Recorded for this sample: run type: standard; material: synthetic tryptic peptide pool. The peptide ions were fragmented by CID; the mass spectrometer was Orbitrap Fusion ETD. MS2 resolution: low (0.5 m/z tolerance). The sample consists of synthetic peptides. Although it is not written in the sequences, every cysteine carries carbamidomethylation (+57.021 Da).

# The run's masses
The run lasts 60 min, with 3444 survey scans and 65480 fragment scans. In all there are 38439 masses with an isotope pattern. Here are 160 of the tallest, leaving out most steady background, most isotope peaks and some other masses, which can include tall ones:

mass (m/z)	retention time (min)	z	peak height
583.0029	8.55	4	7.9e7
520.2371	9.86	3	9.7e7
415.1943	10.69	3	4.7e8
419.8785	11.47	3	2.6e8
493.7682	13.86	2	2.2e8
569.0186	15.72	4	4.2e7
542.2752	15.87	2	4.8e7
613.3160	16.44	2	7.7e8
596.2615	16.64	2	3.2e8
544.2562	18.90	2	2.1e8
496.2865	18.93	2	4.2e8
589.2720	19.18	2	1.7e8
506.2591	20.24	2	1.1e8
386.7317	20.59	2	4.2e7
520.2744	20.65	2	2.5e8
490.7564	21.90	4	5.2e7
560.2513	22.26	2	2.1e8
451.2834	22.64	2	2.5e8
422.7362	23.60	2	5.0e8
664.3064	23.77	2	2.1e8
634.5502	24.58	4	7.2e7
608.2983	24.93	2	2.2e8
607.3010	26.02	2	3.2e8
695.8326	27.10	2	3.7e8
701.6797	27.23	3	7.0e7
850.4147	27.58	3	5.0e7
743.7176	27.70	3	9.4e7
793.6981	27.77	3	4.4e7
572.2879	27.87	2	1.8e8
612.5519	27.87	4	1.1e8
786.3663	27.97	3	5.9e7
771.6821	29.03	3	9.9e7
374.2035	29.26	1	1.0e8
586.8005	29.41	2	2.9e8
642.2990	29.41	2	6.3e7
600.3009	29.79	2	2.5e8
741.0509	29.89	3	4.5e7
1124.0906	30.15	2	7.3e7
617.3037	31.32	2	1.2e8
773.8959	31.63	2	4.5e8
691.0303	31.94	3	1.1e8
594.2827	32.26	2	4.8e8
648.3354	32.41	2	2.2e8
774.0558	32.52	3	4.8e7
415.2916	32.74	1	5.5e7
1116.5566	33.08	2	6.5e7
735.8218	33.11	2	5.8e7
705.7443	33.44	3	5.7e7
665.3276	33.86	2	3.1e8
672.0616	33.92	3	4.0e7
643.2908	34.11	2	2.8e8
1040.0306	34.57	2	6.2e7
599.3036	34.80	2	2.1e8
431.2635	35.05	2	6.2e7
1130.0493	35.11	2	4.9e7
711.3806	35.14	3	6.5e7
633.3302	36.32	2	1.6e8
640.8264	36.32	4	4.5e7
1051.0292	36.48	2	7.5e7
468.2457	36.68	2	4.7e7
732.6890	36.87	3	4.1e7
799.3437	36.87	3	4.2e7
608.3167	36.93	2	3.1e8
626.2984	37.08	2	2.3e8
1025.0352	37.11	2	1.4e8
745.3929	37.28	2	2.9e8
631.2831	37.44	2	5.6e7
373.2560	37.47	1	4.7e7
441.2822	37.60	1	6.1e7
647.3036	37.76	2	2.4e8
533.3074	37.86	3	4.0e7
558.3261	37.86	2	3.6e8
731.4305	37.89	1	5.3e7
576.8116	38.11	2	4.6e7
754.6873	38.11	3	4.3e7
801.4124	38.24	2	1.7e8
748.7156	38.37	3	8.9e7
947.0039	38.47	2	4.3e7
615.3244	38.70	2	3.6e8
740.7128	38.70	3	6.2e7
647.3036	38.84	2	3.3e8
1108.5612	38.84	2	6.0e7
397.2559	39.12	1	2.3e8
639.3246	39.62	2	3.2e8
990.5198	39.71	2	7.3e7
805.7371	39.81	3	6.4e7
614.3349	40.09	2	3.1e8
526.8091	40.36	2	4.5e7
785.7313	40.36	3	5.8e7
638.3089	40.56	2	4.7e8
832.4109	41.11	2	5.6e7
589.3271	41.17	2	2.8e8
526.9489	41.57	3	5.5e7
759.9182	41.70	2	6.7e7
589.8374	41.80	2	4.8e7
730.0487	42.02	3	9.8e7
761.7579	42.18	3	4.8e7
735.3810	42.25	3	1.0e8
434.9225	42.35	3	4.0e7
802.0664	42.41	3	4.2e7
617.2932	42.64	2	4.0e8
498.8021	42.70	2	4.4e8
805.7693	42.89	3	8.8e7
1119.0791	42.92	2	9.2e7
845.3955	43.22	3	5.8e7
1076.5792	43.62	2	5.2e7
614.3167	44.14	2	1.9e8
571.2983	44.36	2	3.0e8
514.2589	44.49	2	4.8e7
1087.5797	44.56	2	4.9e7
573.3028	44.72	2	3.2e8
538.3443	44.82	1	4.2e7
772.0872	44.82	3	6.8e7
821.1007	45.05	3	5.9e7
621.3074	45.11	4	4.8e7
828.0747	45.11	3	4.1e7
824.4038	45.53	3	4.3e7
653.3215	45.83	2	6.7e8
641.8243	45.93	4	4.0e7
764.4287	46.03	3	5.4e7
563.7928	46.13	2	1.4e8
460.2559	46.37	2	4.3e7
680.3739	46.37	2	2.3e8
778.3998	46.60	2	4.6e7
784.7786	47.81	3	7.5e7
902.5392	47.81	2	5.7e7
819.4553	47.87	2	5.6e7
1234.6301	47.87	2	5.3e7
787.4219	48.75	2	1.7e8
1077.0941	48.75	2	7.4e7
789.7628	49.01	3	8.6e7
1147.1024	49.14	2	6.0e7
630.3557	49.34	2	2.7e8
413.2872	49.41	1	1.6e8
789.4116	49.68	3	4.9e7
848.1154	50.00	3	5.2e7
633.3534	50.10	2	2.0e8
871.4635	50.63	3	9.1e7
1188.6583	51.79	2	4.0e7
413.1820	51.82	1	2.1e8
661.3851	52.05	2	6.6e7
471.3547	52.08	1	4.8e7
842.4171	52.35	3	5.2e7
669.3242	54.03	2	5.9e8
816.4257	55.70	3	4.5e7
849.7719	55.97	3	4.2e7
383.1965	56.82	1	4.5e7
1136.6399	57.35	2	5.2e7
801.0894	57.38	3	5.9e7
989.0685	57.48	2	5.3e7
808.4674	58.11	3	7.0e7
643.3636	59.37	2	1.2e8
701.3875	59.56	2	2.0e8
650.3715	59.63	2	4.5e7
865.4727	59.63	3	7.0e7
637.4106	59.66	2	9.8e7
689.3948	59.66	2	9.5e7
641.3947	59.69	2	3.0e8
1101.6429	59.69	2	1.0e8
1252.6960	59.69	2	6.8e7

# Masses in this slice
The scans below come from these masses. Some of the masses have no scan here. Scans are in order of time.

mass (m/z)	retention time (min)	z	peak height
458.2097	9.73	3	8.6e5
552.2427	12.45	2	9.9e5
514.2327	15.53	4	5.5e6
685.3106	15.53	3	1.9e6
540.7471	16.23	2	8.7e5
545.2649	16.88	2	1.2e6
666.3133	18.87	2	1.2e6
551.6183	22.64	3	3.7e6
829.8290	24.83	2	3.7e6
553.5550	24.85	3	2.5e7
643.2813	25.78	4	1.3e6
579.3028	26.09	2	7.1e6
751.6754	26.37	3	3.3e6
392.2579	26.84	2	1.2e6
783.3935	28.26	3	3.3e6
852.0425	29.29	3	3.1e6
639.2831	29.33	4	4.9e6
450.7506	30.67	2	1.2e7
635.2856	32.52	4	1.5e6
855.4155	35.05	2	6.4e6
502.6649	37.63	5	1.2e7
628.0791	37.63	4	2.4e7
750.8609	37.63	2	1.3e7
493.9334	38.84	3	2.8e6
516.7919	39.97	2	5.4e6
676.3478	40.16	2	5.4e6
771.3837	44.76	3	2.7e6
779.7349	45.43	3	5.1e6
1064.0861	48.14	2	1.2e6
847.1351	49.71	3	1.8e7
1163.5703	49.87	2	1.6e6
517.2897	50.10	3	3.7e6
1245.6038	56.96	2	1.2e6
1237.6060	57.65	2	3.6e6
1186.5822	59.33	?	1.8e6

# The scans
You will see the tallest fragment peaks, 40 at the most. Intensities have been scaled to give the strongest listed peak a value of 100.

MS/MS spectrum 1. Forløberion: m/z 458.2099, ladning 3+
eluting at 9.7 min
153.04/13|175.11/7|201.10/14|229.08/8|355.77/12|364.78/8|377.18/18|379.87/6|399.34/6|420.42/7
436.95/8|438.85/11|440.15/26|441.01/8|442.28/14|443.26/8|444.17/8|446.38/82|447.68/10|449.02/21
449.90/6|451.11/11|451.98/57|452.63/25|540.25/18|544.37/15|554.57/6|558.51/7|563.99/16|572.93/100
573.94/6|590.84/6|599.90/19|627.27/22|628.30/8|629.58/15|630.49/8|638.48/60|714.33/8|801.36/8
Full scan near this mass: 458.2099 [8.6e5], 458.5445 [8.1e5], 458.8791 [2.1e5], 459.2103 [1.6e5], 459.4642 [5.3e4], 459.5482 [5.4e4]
Interpretation: PMSKQSSSYSDR 99%
Interpreted peaks: y1 at 175.11, y3 at 377.18, y4 at 540.25, y5 at 627.27, y6 at 714.33, y7 at 801.36, y10²⁺ at 572.93, y11²⁺ at 638.48, b2 at 229.08, b11²⁺ at 599.90, y10-H2O²⁺ at 563.99, b7-H2O²⁺ at 364.78, b11-H2O²⁺ at 590.84, a2 at 201.10, y5 13C at 628.30

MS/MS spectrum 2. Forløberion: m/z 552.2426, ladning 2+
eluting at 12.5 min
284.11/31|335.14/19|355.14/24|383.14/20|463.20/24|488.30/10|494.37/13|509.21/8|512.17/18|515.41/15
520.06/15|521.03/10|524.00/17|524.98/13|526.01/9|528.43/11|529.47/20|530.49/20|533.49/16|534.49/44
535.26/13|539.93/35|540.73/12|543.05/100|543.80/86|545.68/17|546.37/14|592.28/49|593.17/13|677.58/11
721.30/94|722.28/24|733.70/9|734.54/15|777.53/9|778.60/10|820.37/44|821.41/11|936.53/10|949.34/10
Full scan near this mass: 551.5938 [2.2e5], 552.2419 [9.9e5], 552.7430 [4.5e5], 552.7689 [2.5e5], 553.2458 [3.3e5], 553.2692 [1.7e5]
Interpretation: GPEVEEQCR 99%
Interpreted peaks: y2 at 335.14, y3 at 463.20, y4 at 592.28, y5 at 721.30, y6 at 820.37, y7 at 949.34, y8²⁺ at 524.00, b3 at 284.11, b4 at 383.14, b5 at 512.17, a4 at 355.14, precursor-H2O²⁺ at 543.05, y4 13C at 593.17, y5 13C at 722.28, y6 13C at 821.41

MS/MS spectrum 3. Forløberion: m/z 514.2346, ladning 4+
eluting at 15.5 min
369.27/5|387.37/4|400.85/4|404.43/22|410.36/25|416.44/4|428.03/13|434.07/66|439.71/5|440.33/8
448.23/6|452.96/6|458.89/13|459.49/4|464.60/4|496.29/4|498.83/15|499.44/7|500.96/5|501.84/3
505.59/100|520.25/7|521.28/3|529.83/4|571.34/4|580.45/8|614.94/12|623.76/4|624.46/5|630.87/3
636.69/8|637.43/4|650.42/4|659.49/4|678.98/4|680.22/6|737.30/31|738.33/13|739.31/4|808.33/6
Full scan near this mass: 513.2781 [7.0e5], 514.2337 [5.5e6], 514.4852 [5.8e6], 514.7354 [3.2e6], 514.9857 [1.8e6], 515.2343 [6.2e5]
Interpretation: ASQHHGASPGAGTSAGCPFEK 90%
Interpreted peaks: y4 at 520.25, y5 at 680.22, y6 at 737.30, y7 at 808.33, y9²⁺ at 498.83, b12²⁺ at 529.83, b13²⁺ at 580.45, b14²⁺ at 623.76, b16³⁺ at 458.89, b14-H2O²⁺ at 614.94, y4 13C at 521.28, y6 13C at 738.33

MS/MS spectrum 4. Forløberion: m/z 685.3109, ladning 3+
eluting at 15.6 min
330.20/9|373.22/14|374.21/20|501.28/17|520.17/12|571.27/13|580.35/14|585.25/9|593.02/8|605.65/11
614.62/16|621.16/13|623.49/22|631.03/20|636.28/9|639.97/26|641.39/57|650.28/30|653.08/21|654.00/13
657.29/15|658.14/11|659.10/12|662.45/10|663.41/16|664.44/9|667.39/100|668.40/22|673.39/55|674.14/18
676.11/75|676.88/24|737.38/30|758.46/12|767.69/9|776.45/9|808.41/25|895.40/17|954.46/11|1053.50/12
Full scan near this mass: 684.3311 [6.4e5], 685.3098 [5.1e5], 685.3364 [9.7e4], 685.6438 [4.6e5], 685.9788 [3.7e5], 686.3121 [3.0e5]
Same neutral mass as scan 3, at another charge and at about the same time. Shared peaks include scan 3's b13²⁺, y4, y6 and y7.
Interpretation: ASQHHGASPGAGTSAGCPFEK 90%
Interpreted peaks: y4 at 520.17, y6 at 737.38, y7 at 808.41, y8 at 895.40, y10 at 1053.50, y13²⁺ at 639.97, b8 at 776.45, b11²⁺ at 501.28, b13²⁺ at 580.35, b20²⁺ at 954.46, y5-NH3 at 663.41, b8-H2O at 758.46

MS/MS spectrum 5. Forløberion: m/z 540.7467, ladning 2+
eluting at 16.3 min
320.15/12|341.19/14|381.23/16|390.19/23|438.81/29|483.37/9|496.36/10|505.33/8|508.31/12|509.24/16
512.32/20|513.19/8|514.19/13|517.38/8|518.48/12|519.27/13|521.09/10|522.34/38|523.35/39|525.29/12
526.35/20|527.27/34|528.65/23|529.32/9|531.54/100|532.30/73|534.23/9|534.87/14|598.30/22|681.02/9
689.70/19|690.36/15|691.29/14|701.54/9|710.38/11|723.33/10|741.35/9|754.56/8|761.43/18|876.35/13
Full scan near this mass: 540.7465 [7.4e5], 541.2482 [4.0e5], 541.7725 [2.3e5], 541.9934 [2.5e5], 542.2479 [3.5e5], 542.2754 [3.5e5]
Interpretation: GFDYAHSQR 99%
Interpreted peaks: y3 at 390.19, y4 at 527.27, y5 at 598.30, y6 at 761.43, y6²⁺ at 381.23, y7 at 876.35, y7²⁺ at 438.81, y8²⁺ at 512.32, b3 at 320.15, y4-H2O at 509.24, precursor-H2O²⁺ at 531.54

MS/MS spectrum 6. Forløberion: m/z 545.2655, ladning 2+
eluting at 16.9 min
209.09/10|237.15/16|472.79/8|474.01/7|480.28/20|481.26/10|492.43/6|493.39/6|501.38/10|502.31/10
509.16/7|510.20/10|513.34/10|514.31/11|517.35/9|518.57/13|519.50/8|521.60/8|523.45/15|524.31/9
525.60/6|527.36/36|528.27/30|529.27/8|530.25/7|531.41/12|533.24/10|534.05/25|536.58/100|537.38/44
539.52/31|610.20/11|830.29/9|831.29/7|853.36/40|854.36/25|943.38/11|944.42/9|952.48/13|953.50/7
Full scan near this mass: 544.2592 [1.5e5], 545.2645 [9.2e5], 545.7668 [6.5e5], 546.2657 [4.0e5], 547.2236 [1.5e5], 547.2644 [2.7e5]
Interpretation: HVEEDGYIK 99%
Interpreted peaks: y4 at 480.28, y7 at 853.36, y8 at 952.48, b2 at 237.15, b5 at 610.20, b7 at 830.29, b8 at 943.38, a2 at 209.09, precursor-H2O²⁺ at 536.58, y7 13C at 854.36, y8 13C at 953.50

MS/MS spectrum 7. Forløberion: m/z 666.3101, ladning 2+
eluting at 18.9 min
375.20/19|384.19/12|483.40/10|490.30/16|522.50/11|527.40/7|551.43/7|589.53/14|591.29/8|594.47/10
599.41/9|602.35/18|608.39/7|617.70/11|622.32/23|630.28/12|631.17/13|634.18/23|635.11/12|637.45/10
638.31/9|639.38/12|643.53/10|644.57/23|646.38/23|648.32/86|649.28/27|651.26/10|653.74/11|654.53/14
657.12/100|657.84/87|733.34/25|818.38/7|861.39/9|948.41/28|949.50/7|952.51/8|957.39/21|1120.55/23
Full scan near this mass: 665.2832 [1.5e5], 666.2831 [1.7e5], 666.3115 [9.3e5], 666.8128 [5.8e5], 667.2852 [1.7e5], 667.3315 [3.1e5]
Interpretation: PNGDSQSGVDSLR 90%
Interpreted peaks: y3 at 375.20, y4 at 490.30, y6 at 646.38, y7 at 733.34, y8 at 861.39, y9 at 948.41, y11 at 1120.55, b4 at 384.19, b6 at 599.41, b10 at 957.39, precursor-H2O²⁺ at 657.12, y9 13C at 949.50

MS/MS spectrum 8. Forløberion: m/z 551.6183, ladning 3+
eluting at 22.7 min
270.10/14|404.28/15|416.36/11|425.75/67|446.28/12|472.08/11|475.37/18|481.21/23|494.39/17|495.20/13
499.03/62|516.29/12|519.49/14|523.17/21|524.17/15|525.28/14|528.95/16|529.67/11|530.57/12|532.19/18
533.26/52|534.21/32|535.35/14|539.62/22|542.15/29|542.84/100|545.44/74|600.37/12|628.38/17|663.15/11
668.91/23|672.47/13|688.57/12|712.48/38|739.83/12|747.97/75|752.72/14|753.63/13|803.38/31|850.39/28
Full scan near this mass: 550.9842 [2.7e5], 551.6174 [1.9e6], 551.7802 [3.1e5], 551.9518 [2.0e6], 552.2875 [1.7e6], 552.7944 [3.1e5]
Interpretation: SAASHVLHPESGLGYK 99%
Interpreted peaks: y8 at 850.39, y8²⁺ at 425.75, y9²⁺ at 494.39, y11²⁺ at 600.37, y12²⁺ at 668.91, y13²⁺ at 712.48, y14²⁺ at 747.97, y14³⁺ at 499.03, b8 at 803.38, b14²⁺ at 672.47

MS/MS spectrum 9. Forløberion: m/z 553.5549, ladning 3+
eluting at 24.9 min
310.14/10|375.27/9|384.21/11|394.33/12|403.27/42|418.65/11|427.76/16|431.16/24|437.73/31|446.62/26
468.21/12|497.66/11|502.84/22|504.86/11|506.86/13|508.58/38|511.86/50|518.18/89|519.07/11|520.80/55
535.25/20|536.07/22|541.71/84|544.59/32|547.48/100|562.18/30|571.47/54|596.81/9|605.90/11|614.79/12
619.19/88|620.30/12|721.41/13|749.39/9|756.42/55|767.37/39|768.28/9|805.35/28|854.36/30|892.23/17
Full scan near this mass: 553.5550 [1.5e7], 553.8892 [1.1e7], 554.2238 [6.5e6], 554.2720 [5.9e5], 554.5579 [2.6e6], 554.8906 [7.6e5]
Interpretation: AQHDDSLSWTSCDH 90%
Interpreted peaks: y3 at 431.16, y4 at 518.18, y5 at 619.19, y5²⁺ at 310.14, y6 at 805.35, y6²⁺ at 403.27, y7 at 892.23, y7²⁺ at 446.62, b7 at 767.37, b7²⁺ at 384.21, b8 at 854.36, b8²⁺ at 427.76, b9²⁺ at 520.80, b10²⁺ at 571.47, b11²⁺ at 614.79, y12-H2O²⁺ at 721.41, b7-H2O²⁺ at 375.27, b8-H2O²⁺ at 418.65, b9-H2O²⁺ at 511.86, b11-H2O²⁺ at 605.90, y4 13C at 519.07, y5 13C at 620.30, b7 13C at 768.28

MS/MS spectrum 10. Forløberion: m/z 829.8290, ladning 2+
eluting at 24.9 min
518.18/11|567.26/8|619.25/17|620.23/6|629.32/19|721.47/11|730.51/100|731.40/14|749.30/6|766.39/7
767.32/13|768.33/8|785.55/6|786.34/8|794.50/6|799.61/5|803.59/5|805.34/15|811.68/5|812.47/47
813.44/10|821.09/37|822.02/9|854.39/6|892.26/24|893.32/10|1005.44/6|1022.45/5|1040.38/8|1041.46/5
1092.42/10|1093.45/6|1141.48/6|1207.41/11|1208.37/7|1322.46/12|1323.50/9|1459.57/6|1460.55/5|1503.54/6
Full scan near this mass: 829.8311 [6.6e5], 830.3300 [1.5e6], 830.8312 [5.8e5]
The same neutral mass as scan 9, at another charge and at about the same time. The peaks in common include that scan's b7, b8, y4, y5, y6 and y7.
Interpretation: AQHDDSLSWTSCDH 99%
Interpreted peaks: y4 at 518.18, y5 at 619.25, y6 at 805.34, y7 at 892.26, y8 at 1005.44, y9 at 1092.42, y10 at 1207.41, y11 at 1322.46, y12 at 1459.57, y12²⁺ at 730.51, y13²⁺ at 794.50, b5 at 567.26, b7 at 767.32, b8 at 854.39, b9 at 1040.38, b10 at 1141.48, b13 at 1503.54, y12-H2O²⁺ at 721.47, b7-H2O at 749.30, b9-H2O at 1022.45, precursor-H2O²⁺ at 821.09, y5 13C at 620.23, b7 13C at 768.33, y7 13C at 893.32, b9 13C at 1041.46, y9 13C at 1093.45, y10 13C at 1208.37, y11 13C at 1323.50, y12 13C at 1460.55

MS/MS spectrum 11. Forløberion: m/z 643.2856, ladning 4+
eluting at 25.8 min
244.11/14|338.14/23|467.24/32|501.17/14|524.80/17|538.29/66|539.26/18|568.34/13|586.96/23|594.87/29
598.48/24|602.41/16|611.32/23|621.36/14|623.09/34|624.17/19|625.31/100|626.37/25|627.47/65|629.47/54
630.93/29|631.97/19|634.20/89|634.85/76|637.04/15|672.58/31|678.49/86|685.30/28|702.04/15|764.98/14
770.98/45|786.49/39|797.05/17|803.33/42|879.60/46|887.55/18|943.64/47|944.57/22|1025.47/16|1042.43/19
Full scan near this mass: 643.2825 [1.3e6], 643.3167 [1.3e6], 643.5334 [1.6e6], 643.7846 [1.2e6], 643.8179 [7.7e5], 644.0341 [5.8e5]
Interpretation: YPAVHVYM(+15.99)DGDHVAGEQM(+15.99)AEYR 99%
Interpreted peaks: y2 at 338.14, y3 at 467.24, y4 at 538.29, y5 at 685.30, y20³⁺ at 770.98, y21³⁺ at 803.33, b5 at 568.34, b13³⁺ at 501.17, b14²⁺ at 786.49, b14³⁺ at 524.80, b16²⁺ at 879.60, b16³⁺ at 586.96, b17²⁺ at 943.64, b18³⁺ at 678.49, y4 13C at 539.26

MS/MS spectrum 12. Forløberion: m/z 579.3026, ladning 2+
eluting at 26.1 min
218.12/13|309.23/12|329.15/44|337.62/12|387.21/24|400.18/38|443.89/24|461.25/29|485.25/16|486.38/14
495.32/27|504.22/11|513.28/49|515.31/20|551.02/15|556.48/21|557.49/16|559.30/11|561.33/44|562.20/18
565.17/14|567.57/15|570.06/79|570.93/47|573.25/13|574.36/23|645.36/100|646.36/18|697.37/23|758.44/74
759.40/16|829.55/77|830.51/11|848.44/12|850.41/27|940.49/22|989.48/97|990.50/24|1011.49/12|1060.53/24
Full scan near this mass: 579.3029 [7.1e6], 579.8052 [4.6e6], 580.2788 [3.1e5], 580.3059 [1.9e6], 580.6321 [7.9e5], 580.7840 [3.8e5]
Interpretation: PACALALNEAK 99%
Interpreted peaks: y2 at 218.12, y4 at 461.25, y5 at 574.36, y6 at 645.36, y7 at 758.44, y8 at 829.55, y9 at 989.48, y10 at 1060.53, b3 at 329.15, b4 at 400.18, b5 at 513.28, b7 at 697.37, b9 at 940.49, b10 at 1011.49, a5 at 485.25, y9²⁺ or b5-H2O at 495.32, precursor-H2O²⁺ at 570.06, y6 13C at 646.36, y7 13C at 759.40, y8 13C at 830.51, y9 13C at 990.50

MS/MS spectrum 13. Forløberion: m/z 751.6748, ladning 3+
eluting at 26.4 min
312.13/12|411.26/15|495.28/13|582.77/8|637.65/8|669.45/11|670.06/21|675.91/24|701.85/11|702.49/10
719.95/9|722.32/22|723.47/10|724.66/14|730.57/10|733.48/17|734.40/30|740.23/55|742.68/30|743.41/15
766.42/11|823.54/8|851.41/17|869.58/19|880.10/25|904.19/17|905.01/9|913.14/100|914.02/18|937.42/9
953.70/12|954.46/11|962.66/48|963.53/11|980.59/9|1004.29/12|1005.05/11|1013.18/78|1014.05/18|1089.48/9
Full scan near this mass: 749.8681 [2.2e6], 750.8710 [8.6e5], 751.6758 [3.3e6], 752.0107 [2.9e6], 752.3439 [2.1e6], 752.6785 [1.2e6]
Interpretation: DLTVSSDHFSGQQENLNSM(+15.99)K 99%
Interpreted peaks: y4 at 495.28, y6 at 722.32, y7 at 851.41, y10²⁺ at 582.77, y15²⁺ at 869.58, y16²⁺ at 913.14, y17²⁺ at 962.66, y18²⁺ at 1013.18, y18³⁺ at 675.91, b10 at 1089.48, b12²⁺ at 637.65, b13²⁺ at 701.85, b14²⁺ at 766.42, b15²⁺ at 823.54, b16²⁺ at 880.10, b17²⁺ at 937.42, b18²⁺ at 980.59, b3-H2O at 312.13, b4-H2O at 411.26, y6 13C at 723.47

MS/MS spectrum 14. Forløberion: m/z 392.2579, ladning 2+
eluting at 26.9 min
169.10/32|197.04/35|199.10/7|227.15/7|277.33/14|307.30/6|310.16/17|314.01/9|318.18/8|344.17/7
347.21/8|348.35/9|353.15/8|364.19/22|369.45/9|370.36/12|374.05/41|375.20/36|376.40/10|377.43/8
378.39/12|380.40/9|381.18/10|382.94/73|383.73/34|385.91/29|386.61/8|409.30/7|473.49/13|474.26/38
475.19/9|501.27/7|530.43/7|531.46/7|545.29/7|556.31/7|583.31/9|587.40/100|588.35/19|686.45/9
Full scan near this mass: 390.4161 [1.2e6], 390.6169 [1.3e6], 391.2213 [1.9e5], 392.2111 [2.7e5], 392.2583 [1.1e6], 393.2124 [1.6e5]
Interpretation: PVLVVTR 98%
Interpreted peaks: y3 at 375.20, y4 at 474.26, y5 at 587.40, y6 at 686.45, b2 at 197.04, b3 at 310.16, b4 at 409.30, a2 at 169.10, precursor-H2O²⁺ at 382.94, y3 13C at 376.40, y4 13C at 475.19, y5 13C at 588.35

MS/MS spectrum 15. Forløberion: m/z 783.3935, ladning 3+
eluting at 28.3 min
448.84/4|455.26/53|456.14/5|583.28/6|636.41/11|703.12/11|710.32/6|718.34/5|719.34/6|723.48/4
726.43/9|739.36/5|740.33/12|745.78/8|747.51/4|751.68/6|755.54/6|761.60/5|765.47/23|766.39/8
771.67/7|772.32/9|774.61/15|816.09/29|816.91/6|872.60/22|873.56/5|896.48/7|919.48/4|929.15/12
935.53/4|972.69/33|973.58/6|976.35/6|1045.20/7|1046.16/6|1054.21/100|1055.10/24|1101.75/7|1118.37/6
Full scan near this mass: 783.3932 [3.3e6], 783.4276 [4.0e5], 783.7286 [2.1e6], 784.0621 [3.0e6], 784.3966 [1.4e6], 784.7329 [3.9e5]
Interpretation: IQYSLLGQAKQAAHECSTSQK 99%
Interpreted peaks: y6 at 710.32, y8 at 976.35, y13²⁺ at 723.48, y15²⁺ at 816.09, y16²⁺ at 872.60, y17²⁺ at 929.15, y18²⁺ at 972.69, y19²⁺ at 1054.21, y19³⁺ at 703.12, b6 at 718.34, b14²⁺ at 755.54, b20²⁺ at 1101.75

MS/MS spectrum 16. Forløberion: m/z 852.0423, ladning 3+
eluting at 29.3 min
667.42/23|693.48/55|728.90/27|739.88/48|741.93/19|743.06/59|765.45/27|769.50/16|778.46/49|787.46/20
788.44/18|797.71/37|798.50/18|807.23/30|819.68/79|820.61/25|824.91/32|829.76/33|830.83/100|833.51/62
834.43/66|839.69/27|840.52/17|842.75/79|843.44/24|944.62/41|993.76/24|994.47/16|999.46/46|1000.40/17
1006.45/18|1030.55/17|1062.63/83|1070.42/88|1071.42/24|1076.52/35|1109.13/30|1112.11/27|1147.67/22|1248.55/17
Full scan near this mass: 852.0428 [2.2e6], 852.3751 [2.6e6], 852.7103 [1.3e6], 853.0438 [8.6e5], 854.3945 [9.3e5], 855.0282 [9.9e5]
Interpretation: YPAVHVYMDGDHVAGEQM(+15.99)AEYR 99%
Interpreted peaks: y8 at 999.46, y9 at 1070.42, y16²⁺ at 944.62, y17²⁺ at 993.76, y18²⁺ at 1062.63, y19²⁺ at 1112.11, y19³⁺ at 741.93, y20²⁺ at 1147.67, y20³⁺ at 765.45, b6 at 667.42, b9 at 1076.52, b11 at 1248.55, b12²⁺ at 693.48, b13²⁺ at 743.06, b14²⁺ at 778.46, b15²⁺ at 807.23, b20²⁺ at 1109.13, b14-H2O²⁺ at 769.50, y13²⁺ or b20³⁺ at 739.88, y8 13C at 1000.40, y9 13C at 1071.42

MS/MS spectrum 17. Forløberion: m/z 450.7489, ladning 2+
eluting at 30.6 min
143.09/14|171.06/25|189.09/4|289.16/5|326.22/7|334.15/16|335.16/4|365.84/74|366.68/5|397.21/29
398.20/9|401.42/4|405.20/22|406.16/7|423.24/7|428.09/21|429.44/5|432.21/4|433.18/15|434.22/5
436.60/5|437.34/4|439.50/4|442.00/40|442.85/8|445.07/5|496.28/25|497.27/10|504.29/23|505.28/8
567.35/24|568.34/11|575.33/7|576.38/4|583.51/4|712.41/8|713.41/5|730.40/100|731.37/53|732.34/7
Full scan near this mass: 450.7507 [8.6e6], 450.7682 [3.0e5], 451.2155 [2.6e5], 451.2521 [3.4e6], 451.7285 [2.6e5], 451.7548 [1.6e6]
Interpretation: AVYAVAHGL 99%
Interpreted peaks: y2 at 189.09, y3 at 326.22, y4 at 397.21, y5 at 496.28, y6 at 567.35, y7 at 730.40, y7²⁺ at 365.84, b2 at 171.06, b3 at 334.15, b4 at 405.20, b5 at 504.29, b6 at 575.33, b7 at 712.41, a2 at 143.09, precursor-H2O²⁺ at 442.00, y4 13C at 398.20, b4 13C at 406.16, y5 13C at 497.27, b5 13C at 505.28, y6 13C at 568.34, y7 13C at 731.37

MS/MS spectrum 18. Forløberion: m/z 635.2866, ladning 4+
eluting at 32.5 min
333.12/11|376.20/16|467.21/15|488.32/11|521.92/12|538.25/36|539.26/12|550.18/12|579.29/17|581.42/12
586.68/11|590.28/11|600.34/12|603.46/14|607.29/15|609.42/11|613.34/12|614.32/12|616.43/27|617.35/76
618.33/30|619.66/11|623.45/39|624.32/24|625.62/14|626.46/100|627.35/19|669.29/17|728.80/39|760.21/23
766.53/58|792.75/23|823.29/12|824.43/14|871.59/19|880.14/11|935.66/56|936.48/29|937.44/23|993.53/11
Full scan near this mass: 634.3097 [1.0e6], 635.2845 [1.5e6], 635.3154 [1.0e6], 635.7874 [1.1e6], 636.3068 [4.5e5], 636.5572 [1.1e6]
Relative to scan 11, this peptide measures about 32.00 Da lighter. Recurring here: that scan's y3 and y4. Shifted by that mass, divided by the ion's charge: that scan's y20³⁺ to 760.21.
Interpretation: YPAVHVYMDGDHVAGEQMAEYR 90%
Interpreted peaks: y3 at 467.21, y4 at 538.25, y5 at 669.29, y13³⁺ at 488.32, y20³⁺ at 760.21, b16²⁺ at 871.59, b16³⁺ at 581.42, b17²⁺ at 935.66, b5-H2O at 550.18, y4 13C at 539.26

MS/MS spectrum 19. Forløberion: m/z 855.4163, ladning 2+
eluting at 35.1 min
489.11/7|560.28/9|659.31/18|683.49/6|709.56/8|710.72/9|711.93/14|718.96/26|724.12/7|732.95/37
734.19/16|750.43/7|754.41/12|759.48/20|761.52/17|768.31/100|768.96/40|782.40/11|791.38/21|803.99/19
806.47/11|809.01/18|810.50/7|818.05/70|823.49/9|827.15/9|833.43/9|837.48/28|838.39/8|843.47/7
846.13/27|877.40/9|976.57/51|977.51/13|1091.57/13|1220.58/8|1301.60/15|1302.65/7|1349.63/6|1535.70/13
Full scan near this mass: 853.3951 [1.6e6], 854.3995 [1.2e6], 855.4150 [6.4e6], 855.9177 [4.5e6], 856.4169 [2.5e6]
Interpretation: LLLEHEAAVDEEDAVG 99%
Interpreted peaks: y8 at 833.43, b7 at 806.47, b8 at 877.40, b9 at 976.57, b10 at 1091.57, b11 at 1220.58, b12 at 1349.63, b13²⁺ at 732.95, b14 at 1535.70, b14²⁺ at 768.31, b15²⁺ at 818.05, b9 13C at 977.51

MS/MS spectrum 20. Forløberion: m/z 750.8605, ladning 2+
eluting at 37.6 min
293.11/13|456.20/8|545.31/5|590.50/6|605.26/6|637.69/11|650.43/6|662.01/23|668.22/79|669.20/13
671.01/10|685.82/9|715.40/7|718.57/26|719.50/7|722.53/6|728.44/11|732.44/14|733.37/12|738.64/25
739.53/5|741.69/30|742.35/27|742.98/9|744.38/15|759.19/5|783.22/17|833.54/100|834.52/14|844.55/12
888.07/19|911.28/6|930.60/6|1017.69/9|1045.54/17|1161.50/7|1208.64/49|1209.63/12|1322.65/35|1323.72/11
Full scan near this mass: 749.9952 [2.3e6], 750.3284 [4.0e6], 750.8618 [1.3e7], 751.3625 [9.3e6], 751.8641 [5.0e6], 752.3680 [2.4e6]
Interpretation: LLLLHGADPDYNC 99%
Interpreted peaks: y2 at 293.11, y3 at 456.20, y5 at 668.22, y6 at 783.22, y8 at 911.28, y10 at 1161.50, y11²⁺ at 637.69, b5 at 590.50, b7 at 718.57, b8 at 833.54, b9 at 930.60, b10 at 1045.54, b11 at 1208.64, b12 at 1322.65, b12²⁺ at 662.01, precursor-H2O²⁺ at 741.69, y5 13C at 669.20, b7 13C at 719.50, b8 13C at 834.52, b11 13C at 1209.63, b12 13C at 1323.72

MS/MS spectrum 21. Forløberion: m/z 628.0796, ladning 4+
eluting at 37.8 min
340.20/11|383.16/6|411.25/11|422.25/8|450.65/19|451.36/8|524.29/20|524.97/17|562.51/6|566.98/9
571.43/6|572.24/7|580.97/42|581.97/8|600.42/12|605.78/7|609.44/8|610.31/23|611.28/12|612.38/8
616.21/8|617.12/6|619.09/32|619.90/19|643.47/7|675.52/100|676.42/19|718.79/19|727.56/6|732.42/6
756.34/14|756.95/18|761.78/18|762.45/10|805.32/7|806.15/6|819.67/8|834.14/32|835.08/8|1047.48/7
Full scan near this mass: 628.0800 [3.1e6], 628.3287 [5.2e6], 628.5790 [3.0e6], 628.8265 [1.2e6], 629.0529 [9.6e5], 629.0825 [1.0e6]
Interpretation: LIHHDQVGFIPGM(+15.99)QGWFNIRK 90%
Interpreted peaks: y11²⁺ at 675.52, y13²⁺ at 805.32, y14²⁺ at 834.14, y19³⁺ at 761.78, b5 at 616.21, b7²⁺ at 422.25, b9²⁺ at 524.29, b10²⁺ at 580.97, b8²⁺ or y11³⁺ at 450.65

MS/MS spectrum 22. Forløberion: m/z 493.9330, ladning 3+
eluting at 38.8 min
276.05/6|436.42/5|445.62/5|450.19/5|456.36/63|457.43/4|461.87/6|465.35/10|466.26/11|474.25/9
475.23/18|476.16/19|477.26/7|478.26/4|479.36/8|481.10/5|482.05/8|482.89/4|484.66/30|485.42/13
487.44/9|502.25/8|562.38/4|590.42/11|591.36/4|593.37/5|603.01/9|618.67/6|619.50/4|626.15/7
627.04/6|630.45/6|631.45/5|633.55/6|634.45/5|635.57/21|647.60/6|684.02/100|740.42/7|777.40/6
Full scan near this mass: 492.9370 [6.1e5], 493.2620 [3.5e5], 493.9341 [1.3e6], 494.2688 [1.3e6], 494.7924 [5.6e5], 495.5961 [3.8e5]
Interpretation: LPELHIFQPEEK 99%
Interpreted peaks: y2 at 276.05, y4 at 502.25, y5 at 630.45, y6 at 777.40, y10²⁺ at 635.57, y11²⁺ at 684.02, y11³⁺ at 456.36, b5 at 590.42, b10²⁺ at 603.01, b5 13C at 591.36

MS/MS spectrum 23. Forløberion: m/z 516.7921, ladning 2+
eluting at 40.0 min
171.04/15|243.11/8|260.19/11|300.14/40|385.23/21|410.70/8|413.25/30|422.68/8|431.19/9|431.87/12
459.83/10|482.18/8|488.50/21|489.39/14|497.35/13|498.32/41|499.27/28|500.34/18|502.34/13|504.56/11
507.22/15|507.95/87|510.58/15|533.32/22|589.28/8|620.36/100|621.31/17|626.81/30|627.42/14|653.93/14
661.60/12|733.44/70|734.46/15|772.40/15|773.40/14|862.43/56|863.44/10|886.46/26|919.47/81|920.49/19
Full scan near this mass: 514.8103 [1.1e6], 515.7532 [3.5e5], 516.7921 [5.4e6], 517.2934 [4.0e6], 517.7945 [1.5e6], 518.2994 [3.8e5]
Interpretation: IGELSCLLK 99%
Interpreted peaks: y2 at 260.19, y4 at 533.32, y5 at 620.36, y6 at 733.44, y7 at 862.43, y7²⁺ at 431.87, y8 at 919.47, b2 at 171.04, b3 at 300.14, b4 at 413.25, b8 at 886.46, b5-H2O at 482.18, a4 at 385.23, precursor-H2O²⁺ at 507.95, y5 13C at 621.31, y6 13C at 734.46, y7 13C at 863.44, y8 13C at 920.49

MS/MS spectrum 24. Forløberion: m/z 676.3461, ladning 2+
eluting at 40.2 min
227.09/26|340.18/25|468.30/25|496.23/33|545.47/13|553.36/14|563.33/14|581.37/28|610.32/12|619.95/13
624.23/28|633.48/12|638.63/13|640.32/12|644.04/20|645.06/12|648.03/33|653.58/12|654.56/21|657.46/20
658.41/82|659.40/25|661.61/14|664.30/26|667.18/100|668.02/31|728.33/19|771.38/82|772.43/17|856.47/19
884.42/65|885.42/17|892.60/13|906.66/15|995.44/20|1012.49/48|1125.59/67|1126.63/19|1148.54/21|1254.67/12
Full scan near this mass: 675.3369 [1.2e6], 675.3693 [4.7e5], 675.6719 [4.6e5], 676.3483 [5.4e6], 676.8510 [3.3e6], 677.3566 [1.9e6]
Interpretation: PELQLFQYEGK 99%
Interpreted peaks: y4 at 496.23, y5 at 624.23, y6 at 771.38, y7 at 884.42, y8 at 1012.49, y9 at 1125.59, y10 at 1254.67, b2 at 227.09, b3 at 340.18, b4 at 468.30, b5 at 581.37, b6 at 728.33, b7 at 856.47, b9 at 1148.54, y8-NH3 at 995.44, a5 at 553.36, b5-H2O or y9²⁺ at 563.33, precursor-H2O²⁺ at 667.18, y6 13C at 772.43, y7 13C at 885.42, y9 13C at 1126.63

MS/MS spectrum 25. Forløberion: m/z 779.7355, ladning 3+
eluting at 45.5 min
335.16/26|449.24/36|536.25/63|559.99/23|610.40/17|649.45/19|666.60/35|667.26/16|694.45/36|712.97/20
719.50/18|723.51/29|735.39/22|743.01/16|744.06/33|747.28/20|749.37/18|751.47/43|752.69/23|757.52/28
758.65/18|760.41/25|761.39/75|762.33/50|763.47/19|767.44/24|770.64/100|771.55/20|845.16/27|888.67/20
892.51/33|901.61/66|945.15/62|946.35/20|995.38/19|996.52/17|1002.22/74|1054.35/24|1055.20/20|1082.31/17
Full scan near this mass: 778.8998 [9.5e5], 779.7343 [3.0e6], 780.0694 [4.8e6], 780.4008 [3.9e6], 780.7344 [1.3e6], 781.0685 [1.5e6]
Interpretation: AIHELEAENLVLIDQLSNCR 90%
Interpreted peaks: y2 at 335.16, y3 at 449.24, y4 at 536.25, y5 at 649.45, y7 at 892.51, y9²⁺ at 559.99, b11²⁺ at 610.40, b12²⁺ at 667.26, b15²⁺ at 845.16, b16²⁺ at 901.61, b17²⁺ at 945.15, b18²⁺ at 1002.22, b19²⁺ at 1082.31, y6-NH3 at 760.41

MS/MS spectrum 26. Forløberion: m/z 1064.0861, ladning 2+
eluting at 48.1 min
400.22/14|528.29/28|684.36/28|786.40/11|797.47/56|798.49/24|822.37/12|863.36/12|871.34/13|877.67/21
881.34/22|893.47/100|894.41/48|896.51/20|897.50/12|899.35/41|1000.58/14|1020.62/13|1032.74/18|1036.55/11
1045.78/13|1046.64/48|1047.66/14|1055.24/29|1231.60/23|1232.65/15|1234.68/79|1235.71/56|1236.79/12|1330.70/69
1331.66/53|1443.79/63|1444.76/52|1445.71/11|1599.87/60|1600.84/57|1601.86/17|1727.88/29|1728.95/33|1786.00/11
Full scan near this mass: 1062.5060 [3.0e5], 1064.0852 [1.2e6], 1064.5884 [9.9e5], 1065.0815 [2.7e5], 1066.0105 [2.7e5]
Interpretation: DGQIISHAAPQLVLGVQGPNL 90%
Interpreted peaks: y4 at 400.22, y5 at 528.29, y7 at 684.36, y8 at 797.47, y9 at 896.51, y12 at 1234.68, y16 at 1600.84, b8 at 822.37, b9 at 893.47, b12 at 1231.60, b13 at 1330.70, b14 at 1443.79, b16 at 1599.87, b17 at 1727.88, precursor-H2O²⁺ at 1055.24, y8 13C at 798.49, b9 13C at 894.41, y9 13C at 897.50, b12 13C at 1232.65, y12 13C at 1235.71, b13 13C at 1331.66, b14 13C at 1444.76, y16 13C at 1601.86, b17 13C at 1728.95

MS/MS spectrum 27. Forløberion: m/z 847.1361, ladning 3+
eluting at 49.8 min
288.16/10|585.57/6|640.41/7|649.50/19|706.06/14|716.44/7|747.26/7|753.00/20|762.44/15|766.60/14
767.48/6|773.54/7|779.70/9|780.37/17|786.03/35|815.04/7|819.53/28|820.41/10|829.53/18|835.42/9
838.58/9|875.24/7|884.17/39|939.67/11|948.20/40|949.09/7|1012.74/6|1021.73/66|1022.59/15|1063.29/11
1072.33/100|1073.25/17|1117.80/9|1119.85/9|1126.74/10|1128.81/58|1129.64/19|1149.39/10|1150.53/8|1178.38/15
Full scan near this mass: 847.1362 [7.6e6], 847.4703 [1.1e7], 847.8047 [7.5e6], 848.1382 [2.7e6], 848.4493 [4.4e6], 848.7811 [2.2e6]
Interpretation: LAVLTFQENLIQTHSQLSLDIR 99%
Interpreted peaks: y2 at 288.16, y6 at 716.44, y11²⁺ at 649.50, y12²⁺ at 706.06, y13²⁺ at 762.44, y14²⁺ at 819.53, y15²⁺ at 884.17, y16²⁺ at 948.20, y17²⁺ at 1021.73, y18²⁺ at 1072.33, y19²⁺ at 1128.81, y19³⁺ at 753.00, y20²⁺ at 1178.38, y20³⁺ at 786.03, b7 at 773.54, b20²⁺ at 1126.74, y11-H2O²⁺ at 640.41, y15-H2O²⁺ at 875.24, y18-H2O²⁺ at 1063.29, y19-H2O²⁺ at 1119.85, b20-H2O²⁺ at 1117.80

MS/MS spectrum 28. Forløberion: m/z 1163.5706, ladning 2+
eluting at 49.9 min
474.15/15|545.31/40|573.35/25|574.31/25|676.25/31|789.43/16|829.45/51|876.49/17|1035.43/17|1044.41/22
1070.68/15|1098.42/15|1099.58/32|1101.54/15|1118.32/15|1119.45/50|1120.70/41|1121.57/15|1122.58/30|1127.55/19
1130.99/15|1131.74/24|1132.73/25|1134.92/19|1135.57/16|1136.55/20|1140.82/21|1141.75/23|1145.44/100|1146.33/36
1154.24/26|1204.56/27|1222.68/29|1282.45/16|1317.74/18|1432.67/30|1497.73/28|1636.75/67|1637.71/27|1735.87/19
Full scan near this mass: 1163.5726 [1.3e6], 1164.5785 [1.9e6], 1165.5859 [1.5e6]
Interpretation: NYEALVGFDLCNTPLSSVAQK 90%
Interpreted peaks: y8 at 829.45, y10 at 1044.41, y11 at 1204.56, y12 at 1317.74, y13 at 1432.67, y15 at 1636.75, y16 at 1735.87, b10 at 1122.58, b11 at 1282.45, b13 at 1497.73, b5-H2O at 573.35, b5-NH3 at 574.31, b8-H2O at 876.49, y15 13C at 1637.71

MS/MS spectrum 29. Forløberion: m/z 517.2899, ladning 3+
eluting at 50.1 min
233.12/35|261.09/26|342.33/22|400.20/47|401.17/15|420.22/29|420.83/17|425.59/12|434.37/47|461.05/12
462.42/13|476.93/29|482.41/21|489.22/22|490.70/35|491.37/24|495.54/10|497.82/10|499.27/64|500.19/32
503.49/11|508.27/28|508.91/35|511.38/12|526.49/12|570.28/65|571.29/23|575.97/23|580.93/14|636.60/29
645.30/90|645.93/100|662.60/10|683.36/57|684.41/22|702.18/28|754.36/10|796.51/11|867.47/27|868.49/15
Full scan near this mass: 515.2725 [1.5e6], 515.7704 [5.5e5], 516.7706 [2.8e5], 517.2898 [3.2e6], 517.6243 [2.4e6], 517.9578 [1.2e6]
Interpretation: FLENHLLLAVPHF 99%
Interpreted peaks: y3 at 400.20, y4 at 499.27, y5 at 570.28, y6 at 683.36, y6²⁺ at 342.33, y7 at 796.51, y10²⁺ at 580.93, y11²⁺ at 645.30, y12²⁺ at 702.18, b2 at 261.09, b6 at 754.36, b7 at 867.47, b7²⁺ at 434.37, b8²⁺ at 490.70, b9²⁺ at 526.49, b10²⁺ at 575.97, a2 at 233.12, precursor-H2O³⁺ at 511.38, y3 13C at 401.17, y5 13C at 571.29, y6 13C at 684.41, b7 13C at 868.49

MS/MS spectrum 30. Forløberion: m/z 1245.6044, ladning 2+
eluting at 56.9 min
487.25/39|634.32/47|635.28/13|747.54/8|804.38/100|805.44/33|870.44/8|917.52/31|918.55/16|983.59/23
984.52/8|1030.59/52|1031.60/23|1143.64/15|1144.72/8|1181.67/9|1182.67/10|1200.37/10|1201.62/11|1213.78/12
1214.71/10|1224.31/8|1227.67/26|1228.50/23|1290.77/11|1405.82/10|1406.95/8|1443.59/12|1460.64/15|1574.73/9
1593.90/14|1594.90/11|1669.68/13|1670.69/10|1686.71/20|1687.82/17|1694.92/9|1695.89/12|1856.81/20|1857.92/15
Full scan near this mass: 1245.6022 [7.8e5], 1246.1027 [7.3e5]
Interpretation: M(+15.99)ENYNQTSTDFILLGLFPQSR 99%
Interpreted peaks: y4 at 487.25, y5 at 634.32, y6 at 747.54, y7 at 804.38, y8 at 917.52, y9 at 1030.59, y10 at 1143.64, y11 at 1290.77, y12 at 1405.82, y14 at 1593.90, y15 at 1694.92, b10 at 1200.37, b12 at 1460.64, b14 at 1686.71, b16 at 1856.81, b12-NH3 at 1443.59, b14-NH3 at 1669.68, y5 13C at 635.28, y7 13C at 805.44, y8 13C at 918.55, y9 13C at 1031.60, y10 13C at 1144.72, y12 13C at 1406.95, y14 13C at 1594.90, b14-NH3 13C at 1670.69, b14 13C at 1687.82, b16 13C at 1857.92

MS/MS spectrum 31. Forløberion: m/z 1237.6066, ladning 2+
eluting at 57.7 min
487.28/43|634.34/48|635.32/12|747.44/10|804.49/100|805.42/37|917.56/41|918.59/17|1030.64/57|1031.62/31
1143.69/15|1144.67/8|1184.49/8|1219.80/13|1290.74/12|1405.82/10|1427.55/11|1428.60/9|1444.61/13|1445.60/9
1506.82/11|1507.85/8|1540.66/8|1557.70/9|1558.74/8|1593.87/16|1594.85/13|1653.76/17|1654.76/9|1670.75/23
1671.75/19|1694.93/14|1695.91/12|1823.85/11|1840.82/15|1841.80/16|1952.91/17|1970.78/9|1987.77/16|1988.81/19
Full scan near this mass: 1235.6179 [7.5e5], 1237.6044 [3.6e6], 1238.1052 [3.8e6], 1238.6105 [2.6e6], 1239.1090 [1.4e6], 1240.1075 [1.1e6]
Compared with scan 30, the neutral mass is about 16.00 Da lighter. Recurring here: that scan's y7, y8, y9, y10, y11, y12, y14 and y15. Moved by the same mass: that scan's b10 to 1184.49, b12 to 1444.61, b14 to 1670.75, b16 to 1840.82.
Interpretation: MENYNQTSTDFILLGLFPQSR 99%
Interpreted peaks: y4 at 487.28, y5 at 634.34, y6 at 747.44, y7 at 804.49, y8 at 917.56, y9 at 1030.64, y10 at 1143.69, y11 at 1290.74, y12 at 1405.82, y13 at 1506.82, y14 at 1593.87, y15 at 1694.93, b10 at 1184.49, b12 at 1444.61, b13 at 1557.70, b14 at 1670.75, b16 at 1840.82, b12-NH3 at 1427.55, b13-NH3 at 1540.66, b14-NH3 at 1653.76, b16-NH3 at 1823.85, y5 13C at 635.32, y7 13C at 805.42, y8 13C at 918.59, y9 13C at 1031.62, y10 13C at 1144.67, b12-NH3 13C at 1428.60, b12 13C at 1445.60, y13 13C at 1507.85, b13 13C at 1558.74, y14 13C at 1594.85, b14-NH3 13C at 1654.76, b14 13C at 1671.75, y15 13C at 1695.91, b16 13C at 1841.80

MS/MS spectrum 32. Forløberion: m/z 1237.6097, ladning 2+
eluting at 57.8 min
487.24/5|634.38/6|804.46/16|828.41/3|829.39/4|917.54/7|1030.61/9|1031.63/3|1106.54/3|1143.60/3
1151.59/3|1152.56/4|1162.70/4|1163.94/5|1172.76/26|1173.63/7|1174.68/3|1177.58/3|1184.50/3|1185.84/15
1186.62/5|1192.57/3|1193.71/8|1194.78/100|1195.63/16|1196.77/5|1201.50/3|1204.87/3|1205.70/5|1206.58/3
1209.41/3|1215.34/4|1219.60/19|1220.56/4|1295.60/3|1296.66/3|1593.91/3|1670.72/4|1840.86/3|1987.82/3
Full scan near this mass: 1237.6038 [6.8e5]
The same precursor as scan 31 and at about the same time. Recurring here: scan 31's b16, y4, y5, y7, y8, y9, y10 and y14.
Interpretation: MENYNQTSTDFILLGLFPQSR 90%
Interpreted peaks: y4 at 487.24, y5 at 634.38, y7 at 804.46, y8 at 917.54, y9 at 1030.61, y10 at 1143.60, y14 at 1593.91, b10 at 1184.50, b14 at 1670.72, b16 at 1840.86, y9 13C at 1031.63

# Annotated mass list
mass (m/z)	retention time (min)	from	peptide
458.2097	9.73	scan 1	PMSKQSSSYSDR
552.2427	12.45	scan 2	GPEVEEQCR
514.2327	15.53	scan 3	ASQHHGASPGAGTSAGCPFEK
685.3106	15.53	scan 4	ASQHHGASPGAGTSAGCPFEK
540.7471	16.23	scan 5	GFDYAHSQR
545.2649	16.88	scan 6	HVEEDGYIK
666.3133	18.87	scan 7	PNGDSQSGVDSLR
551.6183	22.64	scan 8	SAASHVLHPESGLGYK
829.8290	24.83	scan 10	AQHDDSLSWTSCDH
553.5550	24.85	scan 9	AQHDDSLSWTSCDH
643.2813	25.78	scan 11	YPAVHVYM(+15.99)DGDHVAGEQM(+15.99)AEYR
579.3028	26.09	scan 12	PACALALNEAK
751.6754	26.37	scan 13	DLTVSSDHFSGQQENLNSM(+15.99)K
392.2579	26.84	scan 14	PVLVVTR
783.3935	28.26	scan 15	IQYSLLGQAKQAAHECSTSQK
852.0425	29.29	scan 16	YPAVHVYMDGDHVAGEQM(+15.99)AEYR
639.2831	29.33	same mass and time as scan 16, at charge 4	YPAVHVYMDGDHVAGEQM(+15.99)AEYR
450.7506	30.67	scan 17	AVYAVAHGL
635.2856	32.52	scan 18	YPAVHVYMDGDHVAGEQMAEYR
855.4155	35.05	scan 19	LLLEHEAAVDEEDAVG
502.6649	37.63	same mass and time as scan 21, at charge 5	LIHHDQVGFIPGM(+15.99)QGWFNIRK
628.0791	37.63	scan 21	LIHHDQVGFIPGM(+15.99)QGWFNIRK
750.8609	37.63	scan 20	LLLLHGADPDYNC
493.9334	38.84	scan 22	LPELHIFQPEEK
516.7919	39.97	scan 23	IGELSCLLK
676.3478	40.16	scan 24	PELQLFQYEGK
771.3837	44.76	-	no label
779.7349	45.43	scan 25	AIHELEAENLVLIDQLSNCR
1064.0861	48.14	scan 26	DGQIISHAAPQLVLGVQGPNL
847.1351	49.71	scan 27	LAVLTFQENLIQTHSQLSLDIR
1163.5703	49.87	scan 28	NYEALVGFDLCNTPLSSVAQK
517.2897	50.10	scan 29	FLENHLLLAVPHF
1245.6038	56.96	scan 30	M(+15.99)ENYNQTSTDFILLGLFPQSR
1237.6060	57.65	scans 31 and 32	MENYNQTSTDFILLGLFPQSR
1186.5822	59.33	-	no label